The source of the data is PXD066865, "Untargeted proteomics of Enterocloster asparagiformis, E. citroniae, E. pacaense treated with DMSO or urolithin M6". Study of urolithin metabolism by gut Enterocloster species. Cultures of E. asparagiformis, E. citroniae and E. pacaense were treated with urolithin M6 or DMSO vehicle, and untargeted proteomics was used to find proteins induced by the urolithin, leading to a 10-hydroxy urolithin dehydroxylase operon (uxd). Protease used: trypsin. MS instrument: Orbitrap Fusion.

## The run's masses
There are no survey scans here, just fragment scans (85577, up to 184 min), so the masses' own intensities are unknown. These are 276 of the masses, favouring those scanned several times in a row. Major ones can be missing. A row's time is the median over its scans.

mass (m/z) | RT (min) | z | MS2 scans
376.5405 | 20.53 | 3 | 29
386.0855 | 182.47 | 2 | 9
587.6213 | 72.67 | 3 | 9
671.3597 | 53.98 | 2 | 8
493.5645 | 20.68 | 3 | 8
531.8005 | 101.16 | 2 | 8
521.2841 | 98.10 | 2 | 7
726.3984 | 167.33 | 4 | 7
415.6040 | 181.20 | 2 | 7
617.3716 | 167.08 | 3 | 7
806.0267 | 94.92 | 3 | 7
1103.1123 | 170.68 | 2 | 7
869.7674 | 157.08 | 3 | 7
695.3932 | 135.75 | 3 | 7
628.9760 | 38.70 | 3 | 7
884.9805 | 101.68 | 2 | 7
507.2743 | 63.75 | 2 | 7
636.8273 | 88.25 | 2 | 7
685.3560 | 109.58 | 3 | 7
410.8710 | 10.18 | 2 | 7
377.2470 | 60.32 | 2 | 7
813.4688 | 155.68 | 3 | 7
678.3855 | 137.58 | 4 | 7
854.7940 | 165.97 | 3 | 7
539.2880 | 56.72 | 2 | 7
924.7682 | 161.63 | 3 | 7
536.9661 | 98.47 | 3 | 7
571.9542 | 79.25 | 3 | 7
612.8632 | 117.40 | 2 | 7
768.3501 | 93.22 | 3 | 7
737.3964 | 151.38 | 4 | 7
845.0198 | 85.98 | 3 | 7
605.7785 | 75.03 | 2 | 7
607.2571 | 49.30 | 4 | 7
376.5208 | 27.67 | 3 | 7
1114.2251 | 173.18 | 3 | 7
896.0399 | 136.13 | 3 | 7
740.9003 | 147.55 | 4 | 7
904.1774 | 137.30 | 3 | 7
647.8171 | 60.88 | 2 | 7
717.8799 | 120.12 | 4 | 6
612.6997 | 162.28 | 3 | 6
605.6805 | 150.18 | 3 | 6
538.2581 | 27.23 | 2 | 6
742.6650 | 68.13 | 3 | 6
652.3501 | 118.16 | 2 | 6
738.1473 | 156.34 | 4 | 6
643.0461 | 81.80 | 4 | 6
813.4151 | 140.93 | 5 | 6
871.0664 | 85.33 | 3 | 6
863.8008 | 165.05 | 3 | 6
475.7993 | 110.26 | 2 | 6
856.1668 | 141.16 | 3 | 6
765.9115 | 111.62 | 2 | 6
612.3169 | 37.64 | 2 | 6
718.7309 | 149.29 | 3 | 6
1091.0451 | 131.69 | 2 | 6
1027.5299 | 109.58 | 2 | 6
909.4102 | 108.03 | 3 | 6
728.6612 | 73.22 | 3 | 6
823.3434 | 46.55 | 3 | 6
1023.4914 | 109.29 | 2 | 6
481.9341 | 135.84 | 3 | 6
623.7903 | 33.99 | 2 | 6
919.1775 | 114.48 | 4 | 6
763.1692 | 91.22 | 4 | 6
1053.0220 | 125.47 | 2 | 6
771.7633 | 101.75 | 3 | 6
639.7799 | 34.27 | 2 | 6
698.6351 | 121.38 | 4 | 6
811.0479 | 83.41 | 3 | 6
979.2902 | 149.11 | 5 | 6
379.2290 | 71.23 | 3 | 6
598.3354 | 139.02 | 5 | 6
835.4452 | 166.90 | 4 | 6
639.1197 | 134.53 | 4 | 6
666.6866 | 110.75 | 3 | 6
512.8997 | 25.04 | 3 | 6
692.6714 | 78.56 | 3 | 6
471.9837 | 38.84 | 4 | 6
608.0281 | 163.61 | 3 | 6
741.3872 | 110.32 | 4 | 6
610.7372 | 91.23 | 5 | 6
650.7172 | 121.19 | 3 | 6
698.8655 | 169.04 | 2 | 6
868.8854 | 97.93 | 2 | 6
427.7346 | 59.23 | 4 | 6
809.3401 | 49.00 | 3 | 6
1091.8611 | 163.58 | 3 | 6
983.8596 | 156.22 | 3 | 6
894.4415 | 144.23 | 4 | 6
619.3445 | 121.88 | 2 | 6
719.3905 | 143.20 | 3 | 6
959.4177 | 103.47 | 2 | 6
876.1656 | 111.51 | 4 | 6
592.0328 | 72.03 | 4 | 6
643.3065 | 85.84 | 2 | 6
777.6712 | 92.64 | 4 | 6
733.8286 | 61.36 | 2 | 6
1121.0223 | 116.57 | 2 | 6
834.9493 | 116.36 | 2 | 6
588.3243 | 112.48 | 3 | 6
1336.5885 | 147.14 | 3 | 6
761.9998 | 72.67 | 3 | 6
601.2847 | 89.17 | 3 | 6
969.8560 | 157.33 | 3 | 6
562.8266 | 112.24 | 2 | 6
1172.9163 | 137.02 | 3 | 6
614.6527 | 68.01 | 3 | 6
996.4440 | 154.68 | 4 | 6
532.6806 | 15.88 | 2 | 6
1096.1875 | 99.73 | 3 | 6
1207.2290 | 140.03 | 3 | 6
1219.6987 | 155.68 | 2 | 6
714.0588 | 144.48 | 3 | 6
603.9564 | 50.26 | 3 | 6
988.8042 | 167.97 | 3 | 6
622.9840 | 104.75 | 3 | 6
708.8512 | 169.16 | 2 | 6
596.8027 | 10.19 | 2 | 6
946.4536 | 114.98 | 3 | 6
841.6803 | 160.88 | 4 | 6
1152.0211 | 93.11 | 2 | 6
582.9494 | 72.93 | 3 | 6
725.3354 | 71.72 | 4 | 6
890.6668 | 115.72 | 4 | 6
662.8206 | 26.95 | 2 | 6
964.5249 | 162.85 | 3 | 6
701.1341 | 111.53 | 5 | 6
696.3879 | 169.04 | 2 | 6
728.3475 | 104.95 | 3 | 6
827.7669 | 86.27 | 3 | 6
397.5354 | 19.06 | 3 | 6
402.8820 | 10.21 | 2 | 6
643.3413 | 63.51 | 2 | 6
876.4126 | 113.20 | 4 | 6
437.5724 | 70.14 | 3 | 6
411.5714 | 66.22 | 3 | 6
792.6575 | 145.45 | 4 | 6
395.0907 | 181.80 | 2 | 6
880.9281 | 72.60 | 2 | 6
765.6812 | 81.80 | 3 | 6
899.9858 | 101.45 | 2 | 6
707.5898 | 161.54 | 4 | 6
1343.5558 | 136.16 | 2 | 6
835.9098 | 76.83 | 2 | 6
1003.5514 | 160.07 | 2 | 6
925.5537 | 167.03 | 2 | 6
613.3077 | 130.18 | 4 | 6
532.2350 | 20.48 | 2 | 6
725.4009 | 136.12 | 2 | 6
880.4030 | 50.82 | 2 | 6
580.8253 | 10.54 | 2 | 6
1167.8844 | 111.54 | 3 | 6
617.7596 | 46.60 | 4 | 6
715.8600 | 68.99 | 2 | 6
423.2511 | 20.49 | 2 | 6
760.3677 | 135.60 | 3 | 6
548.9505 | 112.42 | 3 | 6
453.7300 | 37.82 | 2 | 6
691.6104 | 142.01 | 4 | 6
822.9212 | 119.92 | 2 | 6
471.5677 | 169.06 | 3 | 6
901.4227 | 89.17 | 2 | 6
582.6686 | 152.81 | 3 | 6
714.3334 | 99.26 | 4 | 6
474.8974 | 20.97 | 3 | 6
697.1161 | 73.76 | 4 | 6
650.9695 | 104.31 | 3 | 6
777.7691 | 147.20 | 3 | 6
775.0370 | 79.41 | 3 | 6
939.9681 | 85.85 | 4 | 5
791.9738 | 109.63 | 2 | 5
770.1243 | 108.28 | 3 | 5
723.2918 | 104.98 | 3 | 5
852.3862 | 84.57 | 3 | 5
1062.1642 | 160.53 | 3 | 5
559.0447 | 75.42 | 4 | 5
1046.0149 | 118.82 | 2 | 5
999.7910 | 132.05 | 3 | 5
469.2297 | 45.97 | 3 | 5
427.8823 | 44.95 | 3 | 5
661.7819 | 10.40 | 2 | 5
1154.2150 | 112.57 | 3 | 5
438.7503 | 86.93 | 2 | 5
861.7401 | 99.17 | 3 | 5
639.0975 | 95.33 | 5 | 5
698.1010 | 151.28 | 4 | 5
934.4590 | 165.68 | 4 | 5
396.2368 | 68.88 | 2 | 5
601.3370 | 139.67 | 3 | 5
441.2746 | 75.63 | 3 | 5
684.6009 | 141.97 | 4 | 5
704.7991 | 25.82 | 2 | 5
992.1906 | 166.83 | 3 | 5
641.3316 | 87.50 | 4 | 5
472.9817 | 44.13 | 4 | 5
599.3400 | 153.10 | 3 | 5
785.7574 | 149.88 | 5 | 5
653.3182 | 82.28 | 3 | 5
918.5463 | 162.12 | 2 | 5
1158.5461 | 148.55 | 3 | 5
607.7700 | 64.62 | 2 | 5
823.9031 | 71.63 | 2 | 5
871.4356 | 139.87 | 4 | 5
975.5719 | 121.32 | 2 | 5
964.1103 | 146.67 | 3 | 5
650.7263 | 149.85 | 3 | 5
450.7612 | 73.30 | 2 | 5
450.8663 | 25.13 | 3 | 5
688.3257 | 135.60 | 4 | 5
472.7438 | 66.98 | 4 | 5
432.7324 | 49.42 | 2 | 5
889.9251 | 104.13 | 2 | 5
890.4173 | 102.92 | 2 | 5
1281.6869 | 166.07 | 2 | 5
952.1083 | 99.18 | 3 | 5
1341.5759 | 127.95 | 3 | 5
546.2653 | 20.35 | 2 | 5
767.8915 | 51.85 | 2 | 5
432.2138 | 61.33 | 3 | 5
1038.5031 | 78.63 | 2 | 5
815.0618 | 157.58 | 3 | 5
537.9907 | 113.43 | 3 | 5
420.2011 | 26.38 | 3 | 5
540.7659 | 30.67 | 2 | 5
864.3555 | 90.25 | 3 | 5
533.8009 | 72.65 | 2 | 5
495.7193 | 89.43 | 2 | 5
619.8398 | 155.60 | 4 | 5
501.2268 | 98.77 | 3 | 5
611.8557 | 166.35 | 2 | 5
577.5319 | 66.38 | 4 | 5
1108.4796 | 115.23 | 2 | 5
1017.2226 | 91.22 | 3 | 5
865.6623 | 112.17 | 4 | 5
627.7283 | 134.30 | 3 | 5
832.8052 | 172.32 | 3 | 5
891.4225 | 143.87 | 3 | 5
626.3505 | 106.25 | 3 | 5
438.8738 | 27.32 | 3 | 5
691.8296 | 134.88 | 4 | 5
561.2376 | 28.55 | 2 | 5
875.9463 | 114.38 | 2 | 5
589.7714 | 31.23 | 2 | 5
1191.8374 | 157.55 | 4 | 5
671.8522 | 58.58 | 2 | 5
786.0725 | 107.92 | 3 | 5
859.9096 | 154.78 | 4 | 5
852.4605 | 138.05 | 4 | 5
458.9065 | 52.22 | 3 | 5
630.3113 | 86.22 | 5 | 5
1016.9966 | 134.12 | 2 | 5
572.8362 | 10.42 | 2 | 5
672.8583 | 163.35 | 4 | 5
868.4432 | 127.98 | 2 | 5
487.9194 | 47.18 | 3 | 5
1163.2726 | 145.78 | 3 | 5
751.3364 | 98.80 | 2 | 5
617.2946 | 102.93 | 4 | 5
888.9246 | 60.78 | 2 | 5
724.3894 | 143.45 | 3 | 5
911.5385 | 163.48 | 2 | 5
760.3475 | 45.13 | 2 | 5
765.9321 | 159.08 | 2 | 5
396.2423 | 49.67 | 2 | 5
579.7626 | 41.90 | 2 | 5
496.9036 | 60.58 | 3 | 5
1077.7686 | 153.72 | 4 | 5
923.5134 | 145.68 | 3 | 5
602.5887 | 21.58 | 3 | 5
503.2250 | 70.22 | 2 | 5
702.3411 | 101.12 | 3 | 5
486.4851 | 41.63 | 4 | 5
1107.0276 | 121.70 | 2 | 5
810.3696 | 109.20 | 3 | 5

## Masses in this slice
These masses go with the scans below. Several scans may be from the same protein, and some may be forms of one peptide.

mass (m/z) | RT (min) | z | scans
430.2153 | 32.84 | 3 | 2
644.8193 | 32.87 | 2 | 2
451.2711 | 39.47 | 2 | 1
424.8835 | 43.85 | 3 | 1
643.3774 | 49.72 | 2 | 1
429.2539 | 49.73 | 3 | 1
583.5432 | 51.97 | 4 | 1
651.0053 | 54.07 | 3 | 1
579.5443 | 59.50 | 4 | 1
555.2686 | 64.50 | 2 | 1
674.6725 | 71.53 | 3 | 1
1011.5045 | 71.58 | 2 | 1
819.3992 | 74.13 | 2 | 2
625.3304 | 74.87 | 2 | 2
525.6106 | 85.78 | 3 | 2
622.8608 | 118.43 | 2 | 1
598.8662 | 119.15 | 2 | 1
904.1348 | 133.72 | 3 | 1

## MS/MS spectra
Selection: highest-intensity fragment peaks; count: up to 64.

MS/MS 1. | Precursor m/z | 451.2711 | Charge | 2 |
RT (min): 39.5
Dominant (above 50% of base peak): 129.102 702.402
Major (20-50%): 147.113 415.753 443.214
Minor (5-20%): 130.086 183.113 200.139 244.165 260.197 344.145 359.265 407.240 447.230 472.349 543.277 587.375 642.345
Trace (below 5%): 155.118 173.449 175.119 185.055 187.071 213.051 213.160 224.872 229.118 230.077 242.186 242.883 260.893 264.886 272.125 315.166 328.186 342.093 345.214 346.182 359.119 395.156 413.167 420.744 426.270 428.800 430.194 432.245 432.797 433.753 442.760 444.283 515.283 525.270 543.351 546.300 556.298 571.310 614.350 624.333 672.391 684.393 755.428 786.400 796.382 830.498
Proposed sequence: AKDDIVIK
Conf.: very strong, 99%
Peaks accounted for:
147.113: y1
260.197: y2
359.265: y3
472.349: y4
587.375: y5
702.402: y6
830.498: y7
415.753: y7^2+
200.139: b2
315.166: b3
430.194: b4
543.277: b5
642.345: b6
755.428: b7
129.102: y1-H2O
130.086: y1-NH3
242.186: y2-H2O
684.393: y6-H2O
407.240: y7-NH3^2+
183.113: b2-NH3
413.167: b4-NH3
525.270: b5-H2O
624.333: b6-H2O
515.283: a5
614.350: a6
442.760: p-NH3^2+
213.160: internal IV
229.118: internal DI
328.186: internal DIV
344.145: internal DDI
443.214: internal DDIV

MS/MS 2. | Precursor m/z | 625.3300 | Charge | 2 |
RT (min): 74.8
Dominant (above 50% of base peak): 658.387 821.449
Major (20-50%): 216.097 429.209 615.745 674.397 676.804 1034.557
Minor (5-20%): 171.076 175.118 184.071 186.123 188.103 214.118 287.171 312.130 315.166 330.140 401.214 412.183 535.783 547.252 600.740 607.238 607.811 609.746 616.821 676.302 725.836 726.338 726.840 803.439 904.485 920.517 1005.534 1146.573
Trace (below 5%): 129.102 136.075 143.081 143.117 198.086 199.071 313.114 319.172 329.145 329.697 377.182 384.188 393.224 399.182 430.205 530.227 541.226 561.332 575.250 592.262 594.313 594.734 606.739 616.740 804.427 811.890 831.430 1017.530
Proposed sequence: NTNVYPLSSVR
Conf.: very strong, 99%
Peaks accounted for:
175.118: y1
561.332: y5
658.387: y6
329.697: y6^2+
821.449: y7
920.517: y8
1034.557: y9
216.097: b2
330.140: b3
429.209: b4
803.439: y7-H2O
804.427: y7-NH3
1017.530: y9-NH3
198.086: b2-H2O
199.071: b2-NH3
312.130: b3-H2O
313.114: b3-NH3
412.183: b4-NH3
575.250: b5-NH3
188.103: a2
401.214: a4
616.821: p-NH3^2+
186.123: internal NV-CO
214.118: internal NV
315.166: internal TNV
377.182: internal NVY
136.075: immonium Y
Probably co-isolated: SGTTTEPAIAFR [z=2] - y3 393.224, y6 674.397, y8 904.485, y9 1005.534

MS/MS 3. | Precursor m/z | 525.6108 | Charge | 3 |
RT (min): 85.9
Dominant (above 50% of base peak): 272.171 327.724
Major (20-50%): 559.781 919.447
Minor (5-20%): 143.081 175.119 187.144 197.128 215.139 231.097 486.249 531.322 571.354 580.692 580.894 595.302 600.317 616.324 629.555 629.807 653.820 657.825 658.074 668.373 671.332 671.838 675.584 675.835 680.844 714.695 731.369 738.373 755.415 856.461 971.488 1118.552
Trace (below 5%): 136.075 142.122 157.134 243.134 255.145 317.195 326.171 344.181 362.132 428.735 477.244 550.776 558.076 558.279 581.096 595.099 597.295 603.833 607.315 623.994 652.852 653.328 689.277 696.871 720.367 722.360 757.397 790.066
Proposed sequence: ITELFDTSHTIAAR
Conf.: very strong, 99%
Peaks accounted for:
175.119: y1
317.195: y3
531.322: y5
755.415: y7
856.461: y8
428.735: y8^2+
971.488: y9
486.249: y9^2+
1118.552: y10
559.781: y10^2+
616.324: y11^2+
680.844: y12^2+
731.369: y13^2+
215.139: b2
344.181: b3
477.244: y9-H2O^2+
550.776: y10-H2O^2+
607.315: y11-H2O^2+
671.838: y12-H2O^2+
722.360: y13-H2O^2+
197.128: b2-H2O
326.171: b3-H2O
187.144: a2

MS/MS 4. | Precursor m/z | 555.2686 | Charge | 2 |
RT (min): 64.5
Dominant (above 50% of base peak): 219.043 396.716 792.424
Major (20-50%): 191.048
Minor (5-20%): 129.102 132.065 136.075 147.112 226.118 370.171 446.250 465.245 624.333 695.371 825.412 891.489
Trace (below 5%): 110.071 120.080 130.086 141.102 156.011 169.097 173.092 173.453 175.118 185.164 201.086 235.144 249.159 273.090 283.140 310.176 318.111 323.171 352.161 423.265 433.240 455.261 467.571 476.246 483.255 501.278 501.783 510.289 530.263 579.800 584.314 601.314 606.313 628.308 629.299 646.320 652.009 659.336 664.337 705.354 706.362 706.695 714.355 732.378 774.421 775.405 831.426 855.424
Proposed sequence: GC[+58.0055]VPANSIYK
Conf.: strong, 90%
Peaks accounted for:
147.112: y1
310.176: y2
510.289: y4
624.333: y5
695.371: y6
792.424: y7
396.716: y7^2+
891.489: y8
446.250: y8^2+
219.043: b2
318.111: b3
129.102: y1-H2O
130.086: y1-NH3
191.048: a2
141.102: internal PA-CO
169.097: internal PA
283.140: internal PAN
370.171: internal PANS
483.255: internal PANSI
646.320: internal PANSIY
136.075: immonium Y

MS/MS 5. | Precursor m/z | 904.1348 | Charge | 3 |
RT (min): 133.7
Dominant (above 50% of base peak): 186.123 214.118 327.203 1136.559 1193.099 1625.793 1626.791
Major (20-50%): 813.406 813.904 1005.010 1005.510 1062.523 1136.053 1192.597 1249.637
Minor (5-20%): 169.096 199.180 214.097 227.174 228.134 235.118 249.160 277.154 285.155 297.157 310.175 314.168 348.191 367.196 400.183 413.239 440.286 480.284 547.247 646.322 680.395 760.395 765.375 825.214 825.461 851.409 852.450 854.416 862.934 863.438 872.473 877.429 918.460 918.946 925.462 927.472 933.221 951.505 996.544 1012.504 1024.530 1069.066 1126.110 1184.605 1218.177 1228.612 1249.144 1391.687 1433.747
Proposed sequence: NVILFDGVQVPHYNYVGDSILGYK
Conf.: very strong, 99%
Peaks accounted for:
310.175: y2
367.196: y3
480.284: y4
680.395: y6
852.450: y8
951.505: y9
1228.612: y11
1391.687: y12
1625.793: y14
813.406: y14^2+
862.934: y15^2+
1005.010: y18^2+
1062.523: y19^2+
1136.053: y20^2+
1192.597: y21^2+
1249.144: y22^2+
214.118: b2
327.203: b3
440.286: b4
854.416: y15-NH3^2+
918.460: y16-NH3^2+
186.123: a2
199.180: internal IL-CO
227.174: internal IL
228.134: internal VQ
235.118: internal PH
285.155: internal GVQ
400.183: internal DGVQ
813.904: y14^2+ isotope
863.438: y15^2+ isotope
1005.510: y18^2+ isotope
1193.099: y21^2+ isotope
1626.791: y14 isotope

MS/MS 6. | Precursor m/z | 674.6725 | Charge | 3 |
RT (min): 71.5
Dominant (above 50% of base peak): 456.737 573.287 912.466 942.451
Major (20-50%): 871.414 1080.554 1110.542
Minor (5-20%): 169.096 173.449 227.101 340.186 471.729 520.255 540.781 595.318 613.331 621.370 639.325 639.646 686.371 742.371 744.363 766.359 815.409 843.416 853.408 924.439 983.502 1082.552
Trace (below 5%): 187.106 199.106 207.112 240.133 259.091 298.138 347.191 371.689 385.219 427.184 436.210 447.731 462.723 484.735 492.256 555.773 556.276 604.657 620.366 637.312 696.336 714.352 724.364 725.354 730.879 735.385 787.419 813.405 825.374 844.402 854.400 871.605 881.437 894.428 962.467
Proposed sequence: EVREVEEAPAPEIPEAEK
Conf.: very strong, 99%
Peaks accounted for:
347.191: y3
573.287: y5
686.371: y6
815.409: y7
912.466: y8
456.737: y8^2+
983.502: y9
492.256: y9^2+
1080.554: y10
540.781: y10^2+
385.219: b3
613.331: b5
742.371: b6
371.689: b6^2+
871.414: b7
436.210: b7^2+
942.451: b8
471.729: b8^2+
520.255: b9^2+
1110.542: b10
555.773: b10^2+
447.731: y8-H2O^2+
696.336: y13-H2O^2+
595.318: b5-H2O
724.364: b6-H2O
853.408: b7-H2O
924.439: b8-H2O
462.723: b8-H2O^2+
843.416: a7
1082.552: a10
169.096: internal AP
199.106: internal PE-CO
227.101: internal PE
240.133: internal APA
259.091: internal EE
298.138: internal EAP
340.186: internal PEI
427.184: internal EEAP
556.276: b10^2+ isotope

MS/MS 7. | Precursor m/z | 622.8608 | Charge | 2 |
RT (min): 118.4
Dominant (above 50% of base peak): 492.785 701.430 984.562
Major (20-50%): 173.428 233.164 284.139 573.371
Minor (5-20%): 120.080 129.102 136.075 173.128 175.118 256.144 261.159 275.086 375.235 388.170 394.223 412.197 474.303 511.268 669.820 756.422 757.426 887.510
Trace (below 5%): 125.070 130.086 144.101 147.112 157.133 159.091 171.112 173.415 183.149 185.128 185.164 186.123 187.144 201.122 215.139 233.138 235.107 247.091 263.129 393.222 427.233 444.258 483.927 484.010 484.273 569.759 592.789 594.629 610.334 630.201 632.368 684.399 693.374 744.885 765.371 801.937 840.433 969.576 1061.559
Proposed sequence: FIPWQVVTVR
Conf.: very strong, 99%
Peaks accounted for:
175.118: y1
375.235: y3
474.303: y4
573.371: y5
701.430: y6
887.510: y7
444.258: y7^2+
984.562: y8
492.785: y8^2+
261.159: b2
684.399: y6-NH3
484.273: y8-NH3^2+
233.164: a2
173.128: internal VT-CO
201.122: internal VT
256.144: internal PW-CO
284.139: internal PW
412.197: internal PWQ
511.268: internal PWQV
610.334: internal PWQVV
120.080: immonium F
159.091: immonium W

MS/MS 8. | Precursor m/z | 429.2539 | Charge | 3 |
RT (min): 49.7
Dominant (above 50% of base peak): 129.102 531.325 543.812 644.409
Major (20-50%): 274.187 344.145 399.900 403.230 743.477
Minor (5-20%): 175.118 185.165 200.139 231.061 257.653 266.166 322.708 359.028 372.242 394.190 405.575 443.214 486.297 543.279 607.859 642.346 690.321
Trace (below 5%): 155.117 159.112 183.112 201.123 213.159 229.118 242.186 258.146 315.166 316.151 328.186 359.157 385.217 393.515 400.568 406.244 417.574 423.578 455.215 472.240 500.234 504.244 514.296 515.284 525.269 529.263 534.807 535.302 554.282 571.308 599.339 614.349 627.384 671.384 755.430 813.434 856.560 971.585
Against scan 1, this peptide measures about 384.21 Da heavier. Recurring here: scan 1's b2, b3, b5, b6 and b7. Shifted by that mass: scan 1's y1 to 531.325 (y4 here), y2 to 644.409 (y5 here), y3 to 743.477 (y6 here), y4 to 856.560 (y7 here), y5 to 971.585 (y8 here).
Proposed sequence: AKDDIVIKEVR
Conf.: very strong, 99%
Peaks accounted for:
175.118: y1
274.187: y2
403.230: y3
531.325: y4
266.166: y4^2+
644.409: y5
322.708: y5^2+
743.477: y6
372.242: y6^2+
856.560: y7
971.585: y8
486.297: y8^2+
543.812: y9^2+
607.859: y10^2+
405.575: y10^3+
200.139: b2
315.166: b3
543.279: b5
642.346: b6
755.430: b7
385.217: y3-H2O
514.296: y4-NH3
257.653: y4-NH3^2+
627.384: y5-NH3
534.807: y9-H2O^2+
535.302: y9-NH3^2+
183.112: b2-NH3
525.269: b5-H2O
515.284: a5
614.349: a6
423.578: p-NH3^3+
185.165: internal IV-CO
201.123: internal DI-CO
213.159: internal IV
229.118: internal DI
231.061: internal DD
242.186: internal IK
258.146: internal KE
328.186: internal DIV
344.145: internal DDI
359.157: internal KDD
443.214: internal DDIV
472.240: internal KDDI

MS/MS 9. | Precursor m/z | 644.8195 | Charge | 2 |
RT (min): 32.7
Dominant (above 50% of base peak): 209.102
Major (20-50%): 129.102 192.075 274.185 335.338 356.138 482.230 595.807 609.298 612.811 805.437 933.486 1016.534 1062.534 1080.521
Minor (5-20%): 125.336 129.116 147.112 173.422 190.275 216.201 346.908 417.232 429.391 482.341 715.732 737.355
Proposed sequence: AHM[+15.9949]GAGSITSNVK
Conf.: strong, 90%
Peaks accounted for:
147.112: y1
805.437: y8
933.486: y10
1080.521: y11
609.298: y12^2+
209.102: b2
356.138: b3
129.102: y1-H2O
1016.534: y11-CH4SO

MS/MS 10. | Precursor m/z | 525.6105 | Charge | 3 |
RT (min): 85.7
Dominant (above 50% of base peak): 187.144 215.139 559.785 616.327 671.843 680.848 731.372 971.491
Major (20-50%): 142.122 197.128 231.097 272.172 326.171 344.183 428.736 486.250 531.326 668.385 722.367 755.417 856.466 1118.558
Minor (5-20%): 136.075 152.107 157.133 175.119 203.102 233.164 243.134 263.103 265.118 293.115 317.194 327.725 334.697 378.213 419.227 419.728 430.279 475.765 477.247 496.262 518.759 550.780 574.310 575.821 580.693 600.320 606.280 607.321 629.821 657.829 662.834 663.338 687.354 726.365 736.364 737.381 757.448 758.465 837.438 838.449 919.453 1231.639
The same precursor as scan 3 and at about the same time. Shared peaks include that scan's y8^2+, y9, y9^2+, y10, y10^2+, y11^2+, y12^2+ and y13^2+.
Proposed sequence: ITELFDTSHTIAAR
Conf.: very strong, 99%
Peaks accounted for:
175.119: y1
317.194: y3
430.279: y4
531.326: y5
668.385: y6
334.697: y6^2+
755.417: y7
378.213: y7^2+
856.466: y8
428.736: y8^2+
971.491: y9
486.250: y9^2+
1118.558: y10
559.785: y10^2+
1231.639: y11
616.327: y11^2+
680.848: y12^2+
731.372: y13^2+
215.139: b2
344.183: b3
629.821: b11^2+
838.449: y8-H2O
419.728: y8-H2O^2+
477.247: y9-H2O^2+
550.780: y10-H2O^2+
607.321: y11-H2O^2+
671.843: y12-H2O^2+
722.367: y13-H2O^2+
197.128: b2-H2O
326.171: b3-H2O
187.144: a2
203.102: internal TE-CO
231.097: internal TE
243.134: internal EL
263.103: internal FD

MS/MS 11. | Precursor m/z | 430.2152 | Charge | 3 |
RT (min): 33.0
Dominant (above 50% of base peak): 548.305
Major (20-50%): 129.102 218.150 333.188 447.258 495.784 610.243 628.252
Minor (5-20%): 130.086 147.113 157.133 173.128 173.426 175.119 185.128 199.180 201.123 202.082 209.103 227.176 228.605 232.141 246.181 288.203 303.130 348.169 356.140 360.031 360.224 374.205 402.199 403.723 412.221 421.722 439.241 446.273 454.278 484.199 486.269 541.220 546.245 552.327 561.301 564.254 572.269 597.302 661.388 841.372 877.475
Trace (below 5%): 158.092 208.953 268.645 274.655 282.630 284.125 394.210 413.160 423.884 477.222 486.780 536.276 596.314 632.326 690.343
Same neutral mass as scan 9, at another charge and at about the same time. Recurring here: that scan's b2, b3 and y1.
Proposed sequence: AHM[+15.9949]GAGSITSNVK
Conf.: very strong, 99%
Peaks accounted for:
147.113: y1
246.181: y2
360.224: y3
447.258: y4
548.305: y5
274.655: y5^2+
661.388: y6
209.103: b2
356.140: b3
413.160: b4
484.199: b5
541.220: b6
628.252: b7
129.102: y1-H2O
130.086: y1-NH3
477.222: b6-CH4SO
564.254: b7-CH4SO
610.243: b7-H2O
303.130: internal TSN
402.199: internal TSNV

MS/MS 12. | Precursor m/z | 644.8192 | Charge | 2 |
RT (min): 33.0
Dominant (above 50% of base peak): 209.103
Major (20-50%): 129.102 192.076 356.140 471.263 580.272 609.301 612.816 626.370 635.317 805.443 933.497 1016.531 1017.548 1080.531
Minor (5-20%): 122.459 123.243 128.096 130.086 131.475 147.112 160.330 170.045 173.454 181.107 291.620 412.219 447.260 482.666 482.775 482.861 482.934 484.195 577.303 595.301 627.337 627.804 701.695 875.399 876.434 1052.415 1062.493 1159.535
The same neutral mass as scan 11, in a different charge state and at about the same time. The peaks in common include that scan's b2, b3, b5, y1 and y4.
Proposed sequence: AHM[+15.9949]GAGSITSNVK
Conf.: very strong, 99%
Peaks accounted for:
147.112: y1
447.260: y4
805.443: y8
933.497: y10
1080.531: y11
609.301: y12^2+
209.103: b2
356.140: b3
484.195: b5
129.102: y1-H2O
130.086: y1-NH3
1016.531: y11-CH4SO
577.303: y12-CH4SO^2+
181.107: a2
612.816: p-CH4SO^2+

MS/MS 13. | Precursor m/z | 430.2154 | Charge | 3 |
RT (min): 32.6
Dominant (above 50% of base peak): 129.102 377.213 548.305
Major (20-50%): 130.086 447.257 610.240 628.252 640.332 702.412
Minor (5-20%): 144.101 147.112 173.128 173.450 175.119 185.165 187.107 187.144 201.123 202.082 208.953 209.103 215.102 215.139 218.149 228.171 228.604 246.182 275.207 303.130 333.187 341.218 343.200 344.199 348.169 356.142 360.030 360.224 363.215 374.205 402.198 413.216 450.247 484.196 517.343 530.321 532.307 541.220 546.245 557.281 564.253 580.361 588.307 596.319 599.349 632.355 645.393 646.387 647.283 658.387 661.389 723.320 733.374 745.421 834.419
Same neutral mass as scan 9, in a different charge state and at about the same time. Recurring here: that scan's b2, b3 and y1.
Proposed sequence: AHM[+15.9949]GAGSITSNVK
Conf.: very strong, 99%
Peaks accounted for:
147.112: y1
246.182: y2
360.224: y3
447.257: y4
548.305: y5
661.389: y6
209.103: b2
356.142: b3
484.196: b5
541.220: b6
628.252: b7
129.102: y1-H2O
130.086: y1-NH3
228.171: y2-H2O
343.200: y3-NH3
564.253: b7-CH4SO
610.240: b7-H2O
723.320: b8-H2O
303.130: internal TSN
402.198: internal TSNV

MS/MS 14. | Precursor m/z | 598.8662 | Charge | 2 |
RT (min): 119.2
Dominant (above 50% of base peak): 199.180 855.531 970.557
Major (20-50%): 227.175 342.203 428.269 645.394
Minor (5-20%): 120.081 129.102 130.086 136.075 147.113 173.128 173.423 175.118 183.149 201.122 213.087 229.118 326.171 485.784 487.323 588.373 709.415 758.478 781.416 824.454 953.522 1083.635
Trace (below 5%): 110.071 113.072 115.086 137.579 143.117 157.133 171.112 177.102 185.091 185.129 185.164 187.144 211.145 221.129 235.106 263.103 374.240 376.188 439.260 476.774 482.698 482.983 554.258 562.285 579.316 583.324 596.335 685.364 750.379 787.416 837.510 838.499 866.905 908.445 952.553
Proposed sequence: ILDPLGTLNLK
Conf.: very strong, 99%
Peaks accounted for:
147.113: y1
374.240: y3
487.323: y4
588.373: y5
645.394: y6
758.478: y7
855.531: y8
428.269: y8^2+
970.557: y9
485.784: y9^2+
1083.635: y10
227.175: b2
342.203: b3
439.260: b4
129.102: y1-H2O
130.086: y1-NH3
838.499: y8-NH3
952.553: y9-H2O
953.522: y9-NH3
476.774: y9-H2O^2+
199.180: a2
143.117: internal LG-CO
171.112: internal LG
183.149: internal PL-CO
185.091: internal DP-CO
201.122: internal LD-CO
211.145: internal PL
213.087: internal DP
229.118: internal LD
326.171: internal LDP

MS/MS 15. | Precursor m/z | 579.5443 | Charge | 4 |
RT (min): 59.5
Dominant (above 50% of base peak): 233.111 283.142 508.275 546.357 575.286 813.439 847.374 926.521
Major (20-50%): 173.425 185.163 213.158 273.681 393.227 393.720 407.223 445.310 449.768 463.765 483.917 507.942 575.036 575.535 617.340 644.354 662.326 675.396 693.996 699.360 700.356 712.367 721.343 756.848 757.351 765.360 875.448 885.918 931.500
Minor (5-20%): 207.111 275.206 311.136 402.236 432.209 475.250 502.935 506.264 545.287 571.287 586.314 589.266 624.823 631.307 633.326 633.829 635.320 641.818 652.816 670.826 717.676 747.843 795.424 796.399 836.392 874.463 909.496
Proposed sequence: SDKTLVMVHAEEGDQETGLKK
Conf.: very strong, 99%
Peaks accounted for:
275.206: y2
445.310: y4
546.357: y5
273.681: y5^2+
675.396: y6
402.236: y7^2+
652.816: y12^2+
721.343: y13^2+
836.392: y15^2+
662.326: y18^3+
432.209: b4
545.287: b5
644.354: b6
874.463: b8
506.264: b9^2+
670.826: b12^2+
756.848: b14^2+
393.227: y7-H2O^2+
393.720: y7-NH3^2+
747.843: b14-H2O^2+
575.036: p-H2O^4+
575.286: p-NH3^4+
575.535: p-NH3^4+ isotope
757.351: b14^2+ isotope

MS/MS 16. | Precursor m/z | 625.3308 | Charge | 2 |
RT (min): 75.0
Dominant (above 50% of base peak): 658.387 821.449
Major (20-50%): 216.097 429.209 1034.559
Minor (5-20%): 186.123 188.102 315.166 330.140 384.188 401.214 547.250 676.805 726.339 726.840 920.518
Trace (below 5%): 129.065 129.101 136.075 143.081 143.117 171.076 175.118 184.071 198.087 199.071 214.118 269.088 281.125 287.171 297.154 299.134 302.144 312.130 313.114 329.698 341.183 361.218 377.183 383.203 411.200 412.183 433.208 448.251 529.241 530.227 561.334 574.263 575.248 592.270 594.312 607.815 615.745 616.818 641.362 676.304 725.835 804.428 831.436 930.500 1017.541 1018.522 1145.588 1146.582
Same precursor as scan 2 and at about the same time. The peaks in common include scan 2's b4, y1, y5, y6, y6^2+, y7, y8 and y9.
Proposed sequence: NTNVYPLSSVR
Conf.: very strong, 99%
Peaks accounted for:
175.118: y1
361.218: y3
448.251: y4
561.334: y5
658.387: y6
329.698: y6^2+
821.449: y7
920.518: y8
1034.559: y9
216.097: b2
330.140: b3
429.209: b4
592.270: b5
641.362: y6-NH3
804.428: y7-NH3
1017.541: y9-NH3
198.087: b2-H2O
199.071: b2-NH3
312.130: b3-H2O
313.114: b3-NH3
411.200: b4-H2O
412.183: b4-NH3
574.263: b5-H2O
575.248: b5-NH3
188.102: a2
302.144: a3
401.214: a4
616.818: p-NH3^2+
186.123: internal NV-CO
214.118: internal NV
297.154: internal TNV-H2O
315.166: internal TNV
377.183: internal NVY
136.075: immonium Y

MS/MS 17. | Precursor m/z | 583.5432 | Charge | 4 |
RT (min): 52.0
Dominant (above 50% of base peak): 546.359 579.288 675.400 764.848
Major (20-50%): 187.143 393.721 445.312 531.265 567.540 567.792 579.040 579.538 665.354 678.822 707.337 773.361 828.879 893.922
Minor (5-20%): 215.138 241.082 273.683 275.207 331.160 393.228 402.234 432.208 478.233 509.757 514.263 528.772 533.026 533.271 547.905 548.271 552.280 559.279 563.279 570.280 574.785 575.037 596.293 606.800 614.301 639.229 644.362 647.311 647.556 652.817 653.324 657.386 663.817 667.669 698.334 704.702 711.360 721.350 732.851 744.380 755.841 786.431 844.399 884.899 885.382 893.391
Relative to scan 15, this peptide measures about 16.00 Da heavier. Shared peaks include scan 15's y2, y4, y5, y5^2+, y6, y7^2+, y12^2+ and y13^2+. Shifted by that mass, divided by the ion's charge: scan 15's b9^2+ to 514.263, b12^2+ to 678.822, b14^2+ to 764.848, y15^2+ to 844.399, y18^3+ to 667.669.
Proposed sequence: SDKTLVM[+15.9949]VHAEEGDQETGLKK
Conf.: very strong, 99%
Peaks accounted for:
275.207: y2
445.312: y4
546.359: y5
273.683: y5^2+
675.400: y6
402.234: y7^2+
652.817: y12^2+
721.350: y13^2+
844.399: y15^2+
596.293: y16^3+
667.669: y18^3+
533.026: y19^4+
331.160: b3
432.208: b4
644.362: b6
514.263: b9^2+
614.301: b11^2+
678.822: b12^2+
707.337: b13^2+
764.848: b14^2+
828.879: b15^2+
893.391: b16^2+
657.386: y6-H2O
786.431: y7-NH3
393.228: y7-H2O^2+
393.721: y7-NH3^2+
698.334: b13-H2O^2+
755.841: b14-H2O^2+
567.540: p-CH4SO^4+
579.040: p-H2O^4+
579.288: p-NH3^4+
187.143: internal TL-CO
215.138: internal TL
567.792: p-CH4SO^4+ isotope
579.538: p-NH3^4+ isotope
653.324: y12^2+ isotope

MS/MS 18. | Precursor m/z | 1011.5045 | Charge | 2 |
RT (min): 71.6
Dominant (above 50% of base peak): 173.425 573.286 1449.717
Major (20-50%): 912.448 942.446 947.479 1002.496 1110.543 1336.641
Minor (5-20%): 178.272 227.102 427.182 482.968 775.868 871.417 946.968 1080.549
The same neutral mass as scan 6, in a different charge state and at about the same time. The peaks in common include scan 6's b7, b8, b10, y5 and y10.
Proposed sequence: EVREVEEAPAPEIPEAEK
Conf.: strong, 90%
Peaks accounted for:
573.286: y5
1080.549: y10
946.968: y17^2+
871.417: b7
942.446: b8
1110.543: b10
1336.641: b12
1449.717: b13
1002.496: p-H2O^2+
227.102: internal PE
427.182: internal EEAP

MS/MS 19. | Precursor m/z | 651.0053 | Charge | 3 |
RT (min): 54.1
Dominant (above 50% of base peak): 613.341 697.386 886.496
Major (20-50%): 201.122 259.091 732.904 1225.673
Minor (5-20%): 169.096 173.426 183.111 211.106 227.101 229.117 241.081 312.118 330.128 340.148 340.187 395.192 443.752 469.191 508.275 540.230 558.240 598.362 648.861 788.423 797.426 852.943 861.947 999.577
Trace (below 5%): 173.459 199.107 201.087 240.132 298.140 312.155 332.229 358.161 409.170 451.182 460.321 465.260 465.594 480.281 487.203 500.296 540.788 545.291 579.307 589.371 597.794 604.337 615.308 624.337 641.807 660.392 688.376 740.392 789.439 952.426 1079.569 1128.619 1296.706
Proposed sequence: EVEEAPAPEIPEAEKGKK
Conf.: very strong, 99%
Peaks accounted for:
332.229: y3
460.321: y4
589.371: y5
660.392: y6
789.439: y7
886.496: y8
443.752: y8^2+
999.577: y9
500.296: y9^2+
1128.619: y10
1225.673: y11
613.341: y11^2+
1296.706: y12
648.861: y12^2+
697.386: y13^2+
732.904: y14^2+
797.426: y15^2+
861.947: y16^2+
229.117: b2
358.161: b3
487.203: b4
558.240: b5
952.426: b9
604.337: y11-H2O^2+
688.376: y13-H2O^2+
788.423: y15-H2O^2+
852.943: y16-H2O^2+
211.106: b2-H2O
340.148: b3-H2O
469.191: b4-H2O
540.230: b5-H2O
201.122: a2
169.096: internal AP
199.107: internal PE-CO
201.087: internal EA
227.101: internal PE
240.132: internal APA
241.081: internal EE-H2O
259.091: internal EE
298.140: internal EAP
312.118: internal EEA-H2O
330.128: internal EEA
340.187: internal PEI
395.192: internal PAPE
508.275: internal PAPEI

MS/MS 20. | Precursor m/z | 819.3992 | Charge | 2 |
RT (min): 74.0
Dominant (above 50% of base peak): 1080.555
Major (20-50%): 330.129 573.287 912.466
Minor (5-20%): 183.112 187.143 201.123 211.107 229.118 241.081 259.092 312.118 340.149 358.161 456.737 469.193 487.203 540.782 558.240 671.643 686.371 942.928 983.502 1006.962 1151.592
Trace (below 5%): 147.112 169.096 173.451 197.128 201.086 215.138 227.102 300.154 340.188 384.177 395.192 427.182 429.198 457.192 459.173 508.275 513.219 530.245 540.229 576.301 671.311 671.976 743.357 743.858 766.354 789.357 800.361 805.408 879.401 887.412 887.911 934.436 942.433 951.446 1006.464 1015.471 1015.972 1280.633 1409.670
Against scan 19, the neutral mass is about 313.21 Da lighter. Shared peaks include that scan's b2, b3, b4 and b5. Moved by the same mass, divided by the ion's charge: that scan's y4 to 147.112 (y1 here), y8 to 573.287 (y5 here), y9 to 686.371 (y6 here), y11 to 912.466 (y8 here), y11^2+ to 456.737 (y8^2+ here).
Proposed sequence: EVEEAPAPEIPEAEK
Conf.: very strong, 99%
Peaks accounted for:
147.112: y1
573.287: y5
686.371: y6
912.466: y8
456.737: y8^2+
983.502: y9
1080.555: y10
540.782: y10^2+
1151.592: y11
576.301: y11^2+
1280.633: y12
1409.670: y13
229.118: b2
358.161: b3
487.203: b4
558.240: b5
211.107: b2-H2O
340.149: b3-H2O
469.193: b4-H2O
540.229: b5-H2O
201.123: a2
530.245: a5
169.096: internal AP
201.086: internal EA
227.102: internal PE
241.081: internal EE-H2O
259.092: internal EE
312.118: internal EEA-H2O
330.129: internal EEA
340.188: internal PEI
395.192: internal PAPE
427.182: internal EEAP
429.198: internal VEEA
508.275: internal PAPEI

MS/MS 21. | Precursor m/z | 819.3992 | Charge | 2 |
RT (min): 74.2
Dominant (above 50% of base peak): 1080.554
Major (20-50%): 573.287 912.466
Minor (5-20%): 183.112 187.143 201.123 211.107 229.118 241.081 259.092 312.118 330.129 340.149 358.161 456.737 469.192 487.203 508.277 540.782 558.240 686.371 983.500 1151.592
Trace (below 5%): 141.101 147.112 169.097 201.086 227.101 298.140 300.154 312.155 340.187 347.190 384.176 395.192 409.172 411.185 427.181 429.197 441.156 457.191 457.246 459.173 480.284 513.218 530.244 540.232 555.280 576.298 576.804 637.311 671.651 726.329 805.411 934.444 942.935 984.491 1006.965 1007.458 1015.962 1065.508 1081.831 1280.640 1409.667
Same precursor as scan 20 and at about the same time. Shared peaks include that scan's y8^2+, y9, y10, y10^2+, y11, y11^2+, y12 and y13.
Proposed sequence: EVEEAPAPEIPEAEK
Conf.: very strong, 99%
Peaks accounted for:
147.112: y1
347.190: y3
573.287: y5
686.371: y6
912.466: y8
456.737: y8^2+
983.500: y9
1080.554: y10
540.782: y10^2+
1151.592: y11
576.298: y11^2+
1280.640: y12
1409.667: y13
229.118: b2
358.161: b3
487.203: b4
558.240: b5
726.329: b7
1065.508: b10
555.280: y5-H2O
211.107: b2-H2O
340.149: b3-H2O
469.192: b4-H2O
540.232: b5-H2O
201.123: a2
530.244: a5
141.101: internal AP-CO
169.097: internal AP
201.086: internal EA
227.101: internal PE
241.081: internal EE-H2O
259.092: internal EE
298.140: internal EAP
312.118: internal EEA-H2O
330.129: internal EEA
340.187: internal PEI
395.192: internal PAPE
427.181: internal EEAP
429.197: internal VEEA
508.277: internal PAPEI
576.804: y11^2+ isotope

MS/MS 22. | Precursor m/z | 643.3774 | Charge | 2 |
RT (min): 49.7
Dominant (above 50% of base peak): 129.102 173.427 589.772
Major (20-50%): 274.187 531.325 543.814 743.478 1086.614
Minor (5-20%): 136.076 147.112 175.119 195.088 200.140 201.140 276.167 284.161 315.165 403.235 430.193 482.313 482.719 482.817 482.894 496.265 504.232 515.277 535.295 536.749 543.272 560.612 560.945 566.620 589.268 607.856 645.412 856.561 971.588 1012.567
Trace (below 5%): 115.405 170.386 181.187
Same neutral mass as scan 8, at another charge and at about the same time. Shared peaks include that scan's y1, y2, y4, y6, y7, y8, y9^2+ and y10^2+.
Proposed sequence: AKDDIVIKEVR
Conf.: very strong, 99%
Peaks accounted for:
175.119: y1
274.187: y2
531.325: y4
743.478: y6
856.561: y7
971.588: y8
1086.614: y9
543.814: y9^2+
607.856: y10^2+
200.140: b2
315.165: b3
430.193: b4
543.272: b5
1012.567: b9
535.295: y9-NH3^2+

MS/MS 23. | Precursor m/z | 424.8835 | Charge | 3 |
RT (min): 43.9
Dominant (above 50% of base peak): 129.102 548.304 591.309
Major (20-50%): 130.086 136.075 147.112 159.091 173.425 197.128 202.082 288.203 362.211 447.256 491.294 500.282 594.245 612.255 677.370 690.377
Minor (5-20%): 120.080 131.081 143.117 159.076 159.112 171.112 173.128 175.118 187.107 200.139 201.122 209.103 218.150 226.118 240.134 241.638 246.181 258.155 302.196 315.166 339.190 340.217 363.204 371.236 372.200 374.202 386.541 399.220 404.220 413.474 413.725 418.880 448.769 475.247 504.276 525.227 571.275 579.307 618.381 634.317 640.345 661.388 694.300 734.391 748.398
Against scan 11, this peptide measures about 16.00 Da lighter. Shared peaks include scan 11's b2, y1, y2, y4, y5 and y6. Moved by the same mass: that scan's b6 to 525.227, b7 to 612.255.
Proposed sequence: AHMGAGSITSNVK
Conf.: very strong, 99%
Peaks accounted for:
147.112: y1
246.181: y2
447.256: y4
548.304: y5
661.388: y6
209.103: b2
525.227: b6
612.255: b7
129.102: y1-H2O
130.086: y1-NH3
594.245: b7-H2O
418.880: p-H2O^3+

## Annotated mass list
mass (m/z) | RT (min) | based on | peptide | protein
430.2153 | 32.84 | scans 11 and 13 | AHM[+15.9949]GAGSITSNVK | Bacterial transferase hexapeptide repeat protein (C0D085)
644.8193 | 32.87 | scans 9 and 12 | AHM[+15.9949]GAGSITSNVK | Bacterial transferase hexapeptide repeat protein (C0D085)
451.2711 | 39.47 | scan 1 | AKDDIVIK | Bacterial transferase hexapeptide repeat protein (C0D085)
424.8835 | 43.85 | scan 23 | AHMGAGSITSNVK | Bacterial transferase hexapeptide repeat protein (C0D085)
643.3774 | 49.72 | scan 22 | AKDDIVIKEVR | Bacterial transferase hexapeptide repeat protein (C0D085)
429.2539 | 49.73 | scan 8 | AKDDIVIKEVR | Bacterial transferase hexapeptide repeat protein (C0D085)
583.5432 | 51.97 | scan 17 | SDKTLVM[+15.9949]VHAEEGDQETGLKK | Bacterial transferase hexapeptide repeat protein (C0D085)
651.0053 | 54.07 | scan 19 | EVEEAPAPEIPEAEKGKK | Bacterial transferase hexapeptide repeat protein (C0D085)
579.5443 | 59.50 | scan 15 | SDKTLVMVHAEEGDQETGLKK | Bacterial transferase hexapeptide repeat protein (C0D085)
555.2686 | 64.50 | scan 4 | GC[+58.0055]VPANSIYK | Bacterial transferase hexapeptide repeat protein (C0D085)
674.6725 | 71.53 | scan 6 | EVREVEEAPAPEIPEAEK | Bacterial transferase hexapeptide repeat protein (C0D085)
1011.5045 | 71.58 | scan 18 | EVREVEEAPAPEIPEAEK | Bacterial transferase hexapeptide repeat protein (C0D085)
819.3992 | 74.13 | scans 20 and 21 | EVEEAPAPEIPEAEK | Bacterial transferase hexapeptide repeat protein (C0D085)
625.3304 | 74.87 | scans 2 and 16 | NTNVYPLSSVR | Bacterial transferase hexapeptide repeat protein (C0D085)
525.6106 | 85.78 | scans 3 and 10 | ITELFDTSHTIAAR | Bacterial transferase hexapeptide repeat protein (C0D085)
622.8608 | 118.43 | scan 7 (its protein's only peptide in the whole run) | FIPWQVVTVR | 4Fe-4S ferredoxin (A0A3E2V8T7) (rests on one peptide)
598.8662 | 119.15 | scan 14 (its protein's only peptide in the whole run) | ILDPLGTLNLK | Substrate-binding domain-containing protein (A0AA41FB28) (rests on one peptide)
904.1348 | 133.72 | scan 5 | NVILFDGVQVPHYNYVGDSILGYK | Bacterial transferase hexapeptide repeat protein (C0D085)

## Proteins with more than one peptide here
- Scans 1, 2, 3, 4, 5, 6, 8, 9, 10, 11, 12, 13, 15, 16, 17, 18, 19, 20, 21, 22 and 23: 11 peptides of Bacterial transferase hexapeptide repeat protein (CLOSTASPAR_02667, C0D085, [Clostridium] asparagiforme). These scans cover residues 8-21, 111-168 and 194-243 of its 249 residues.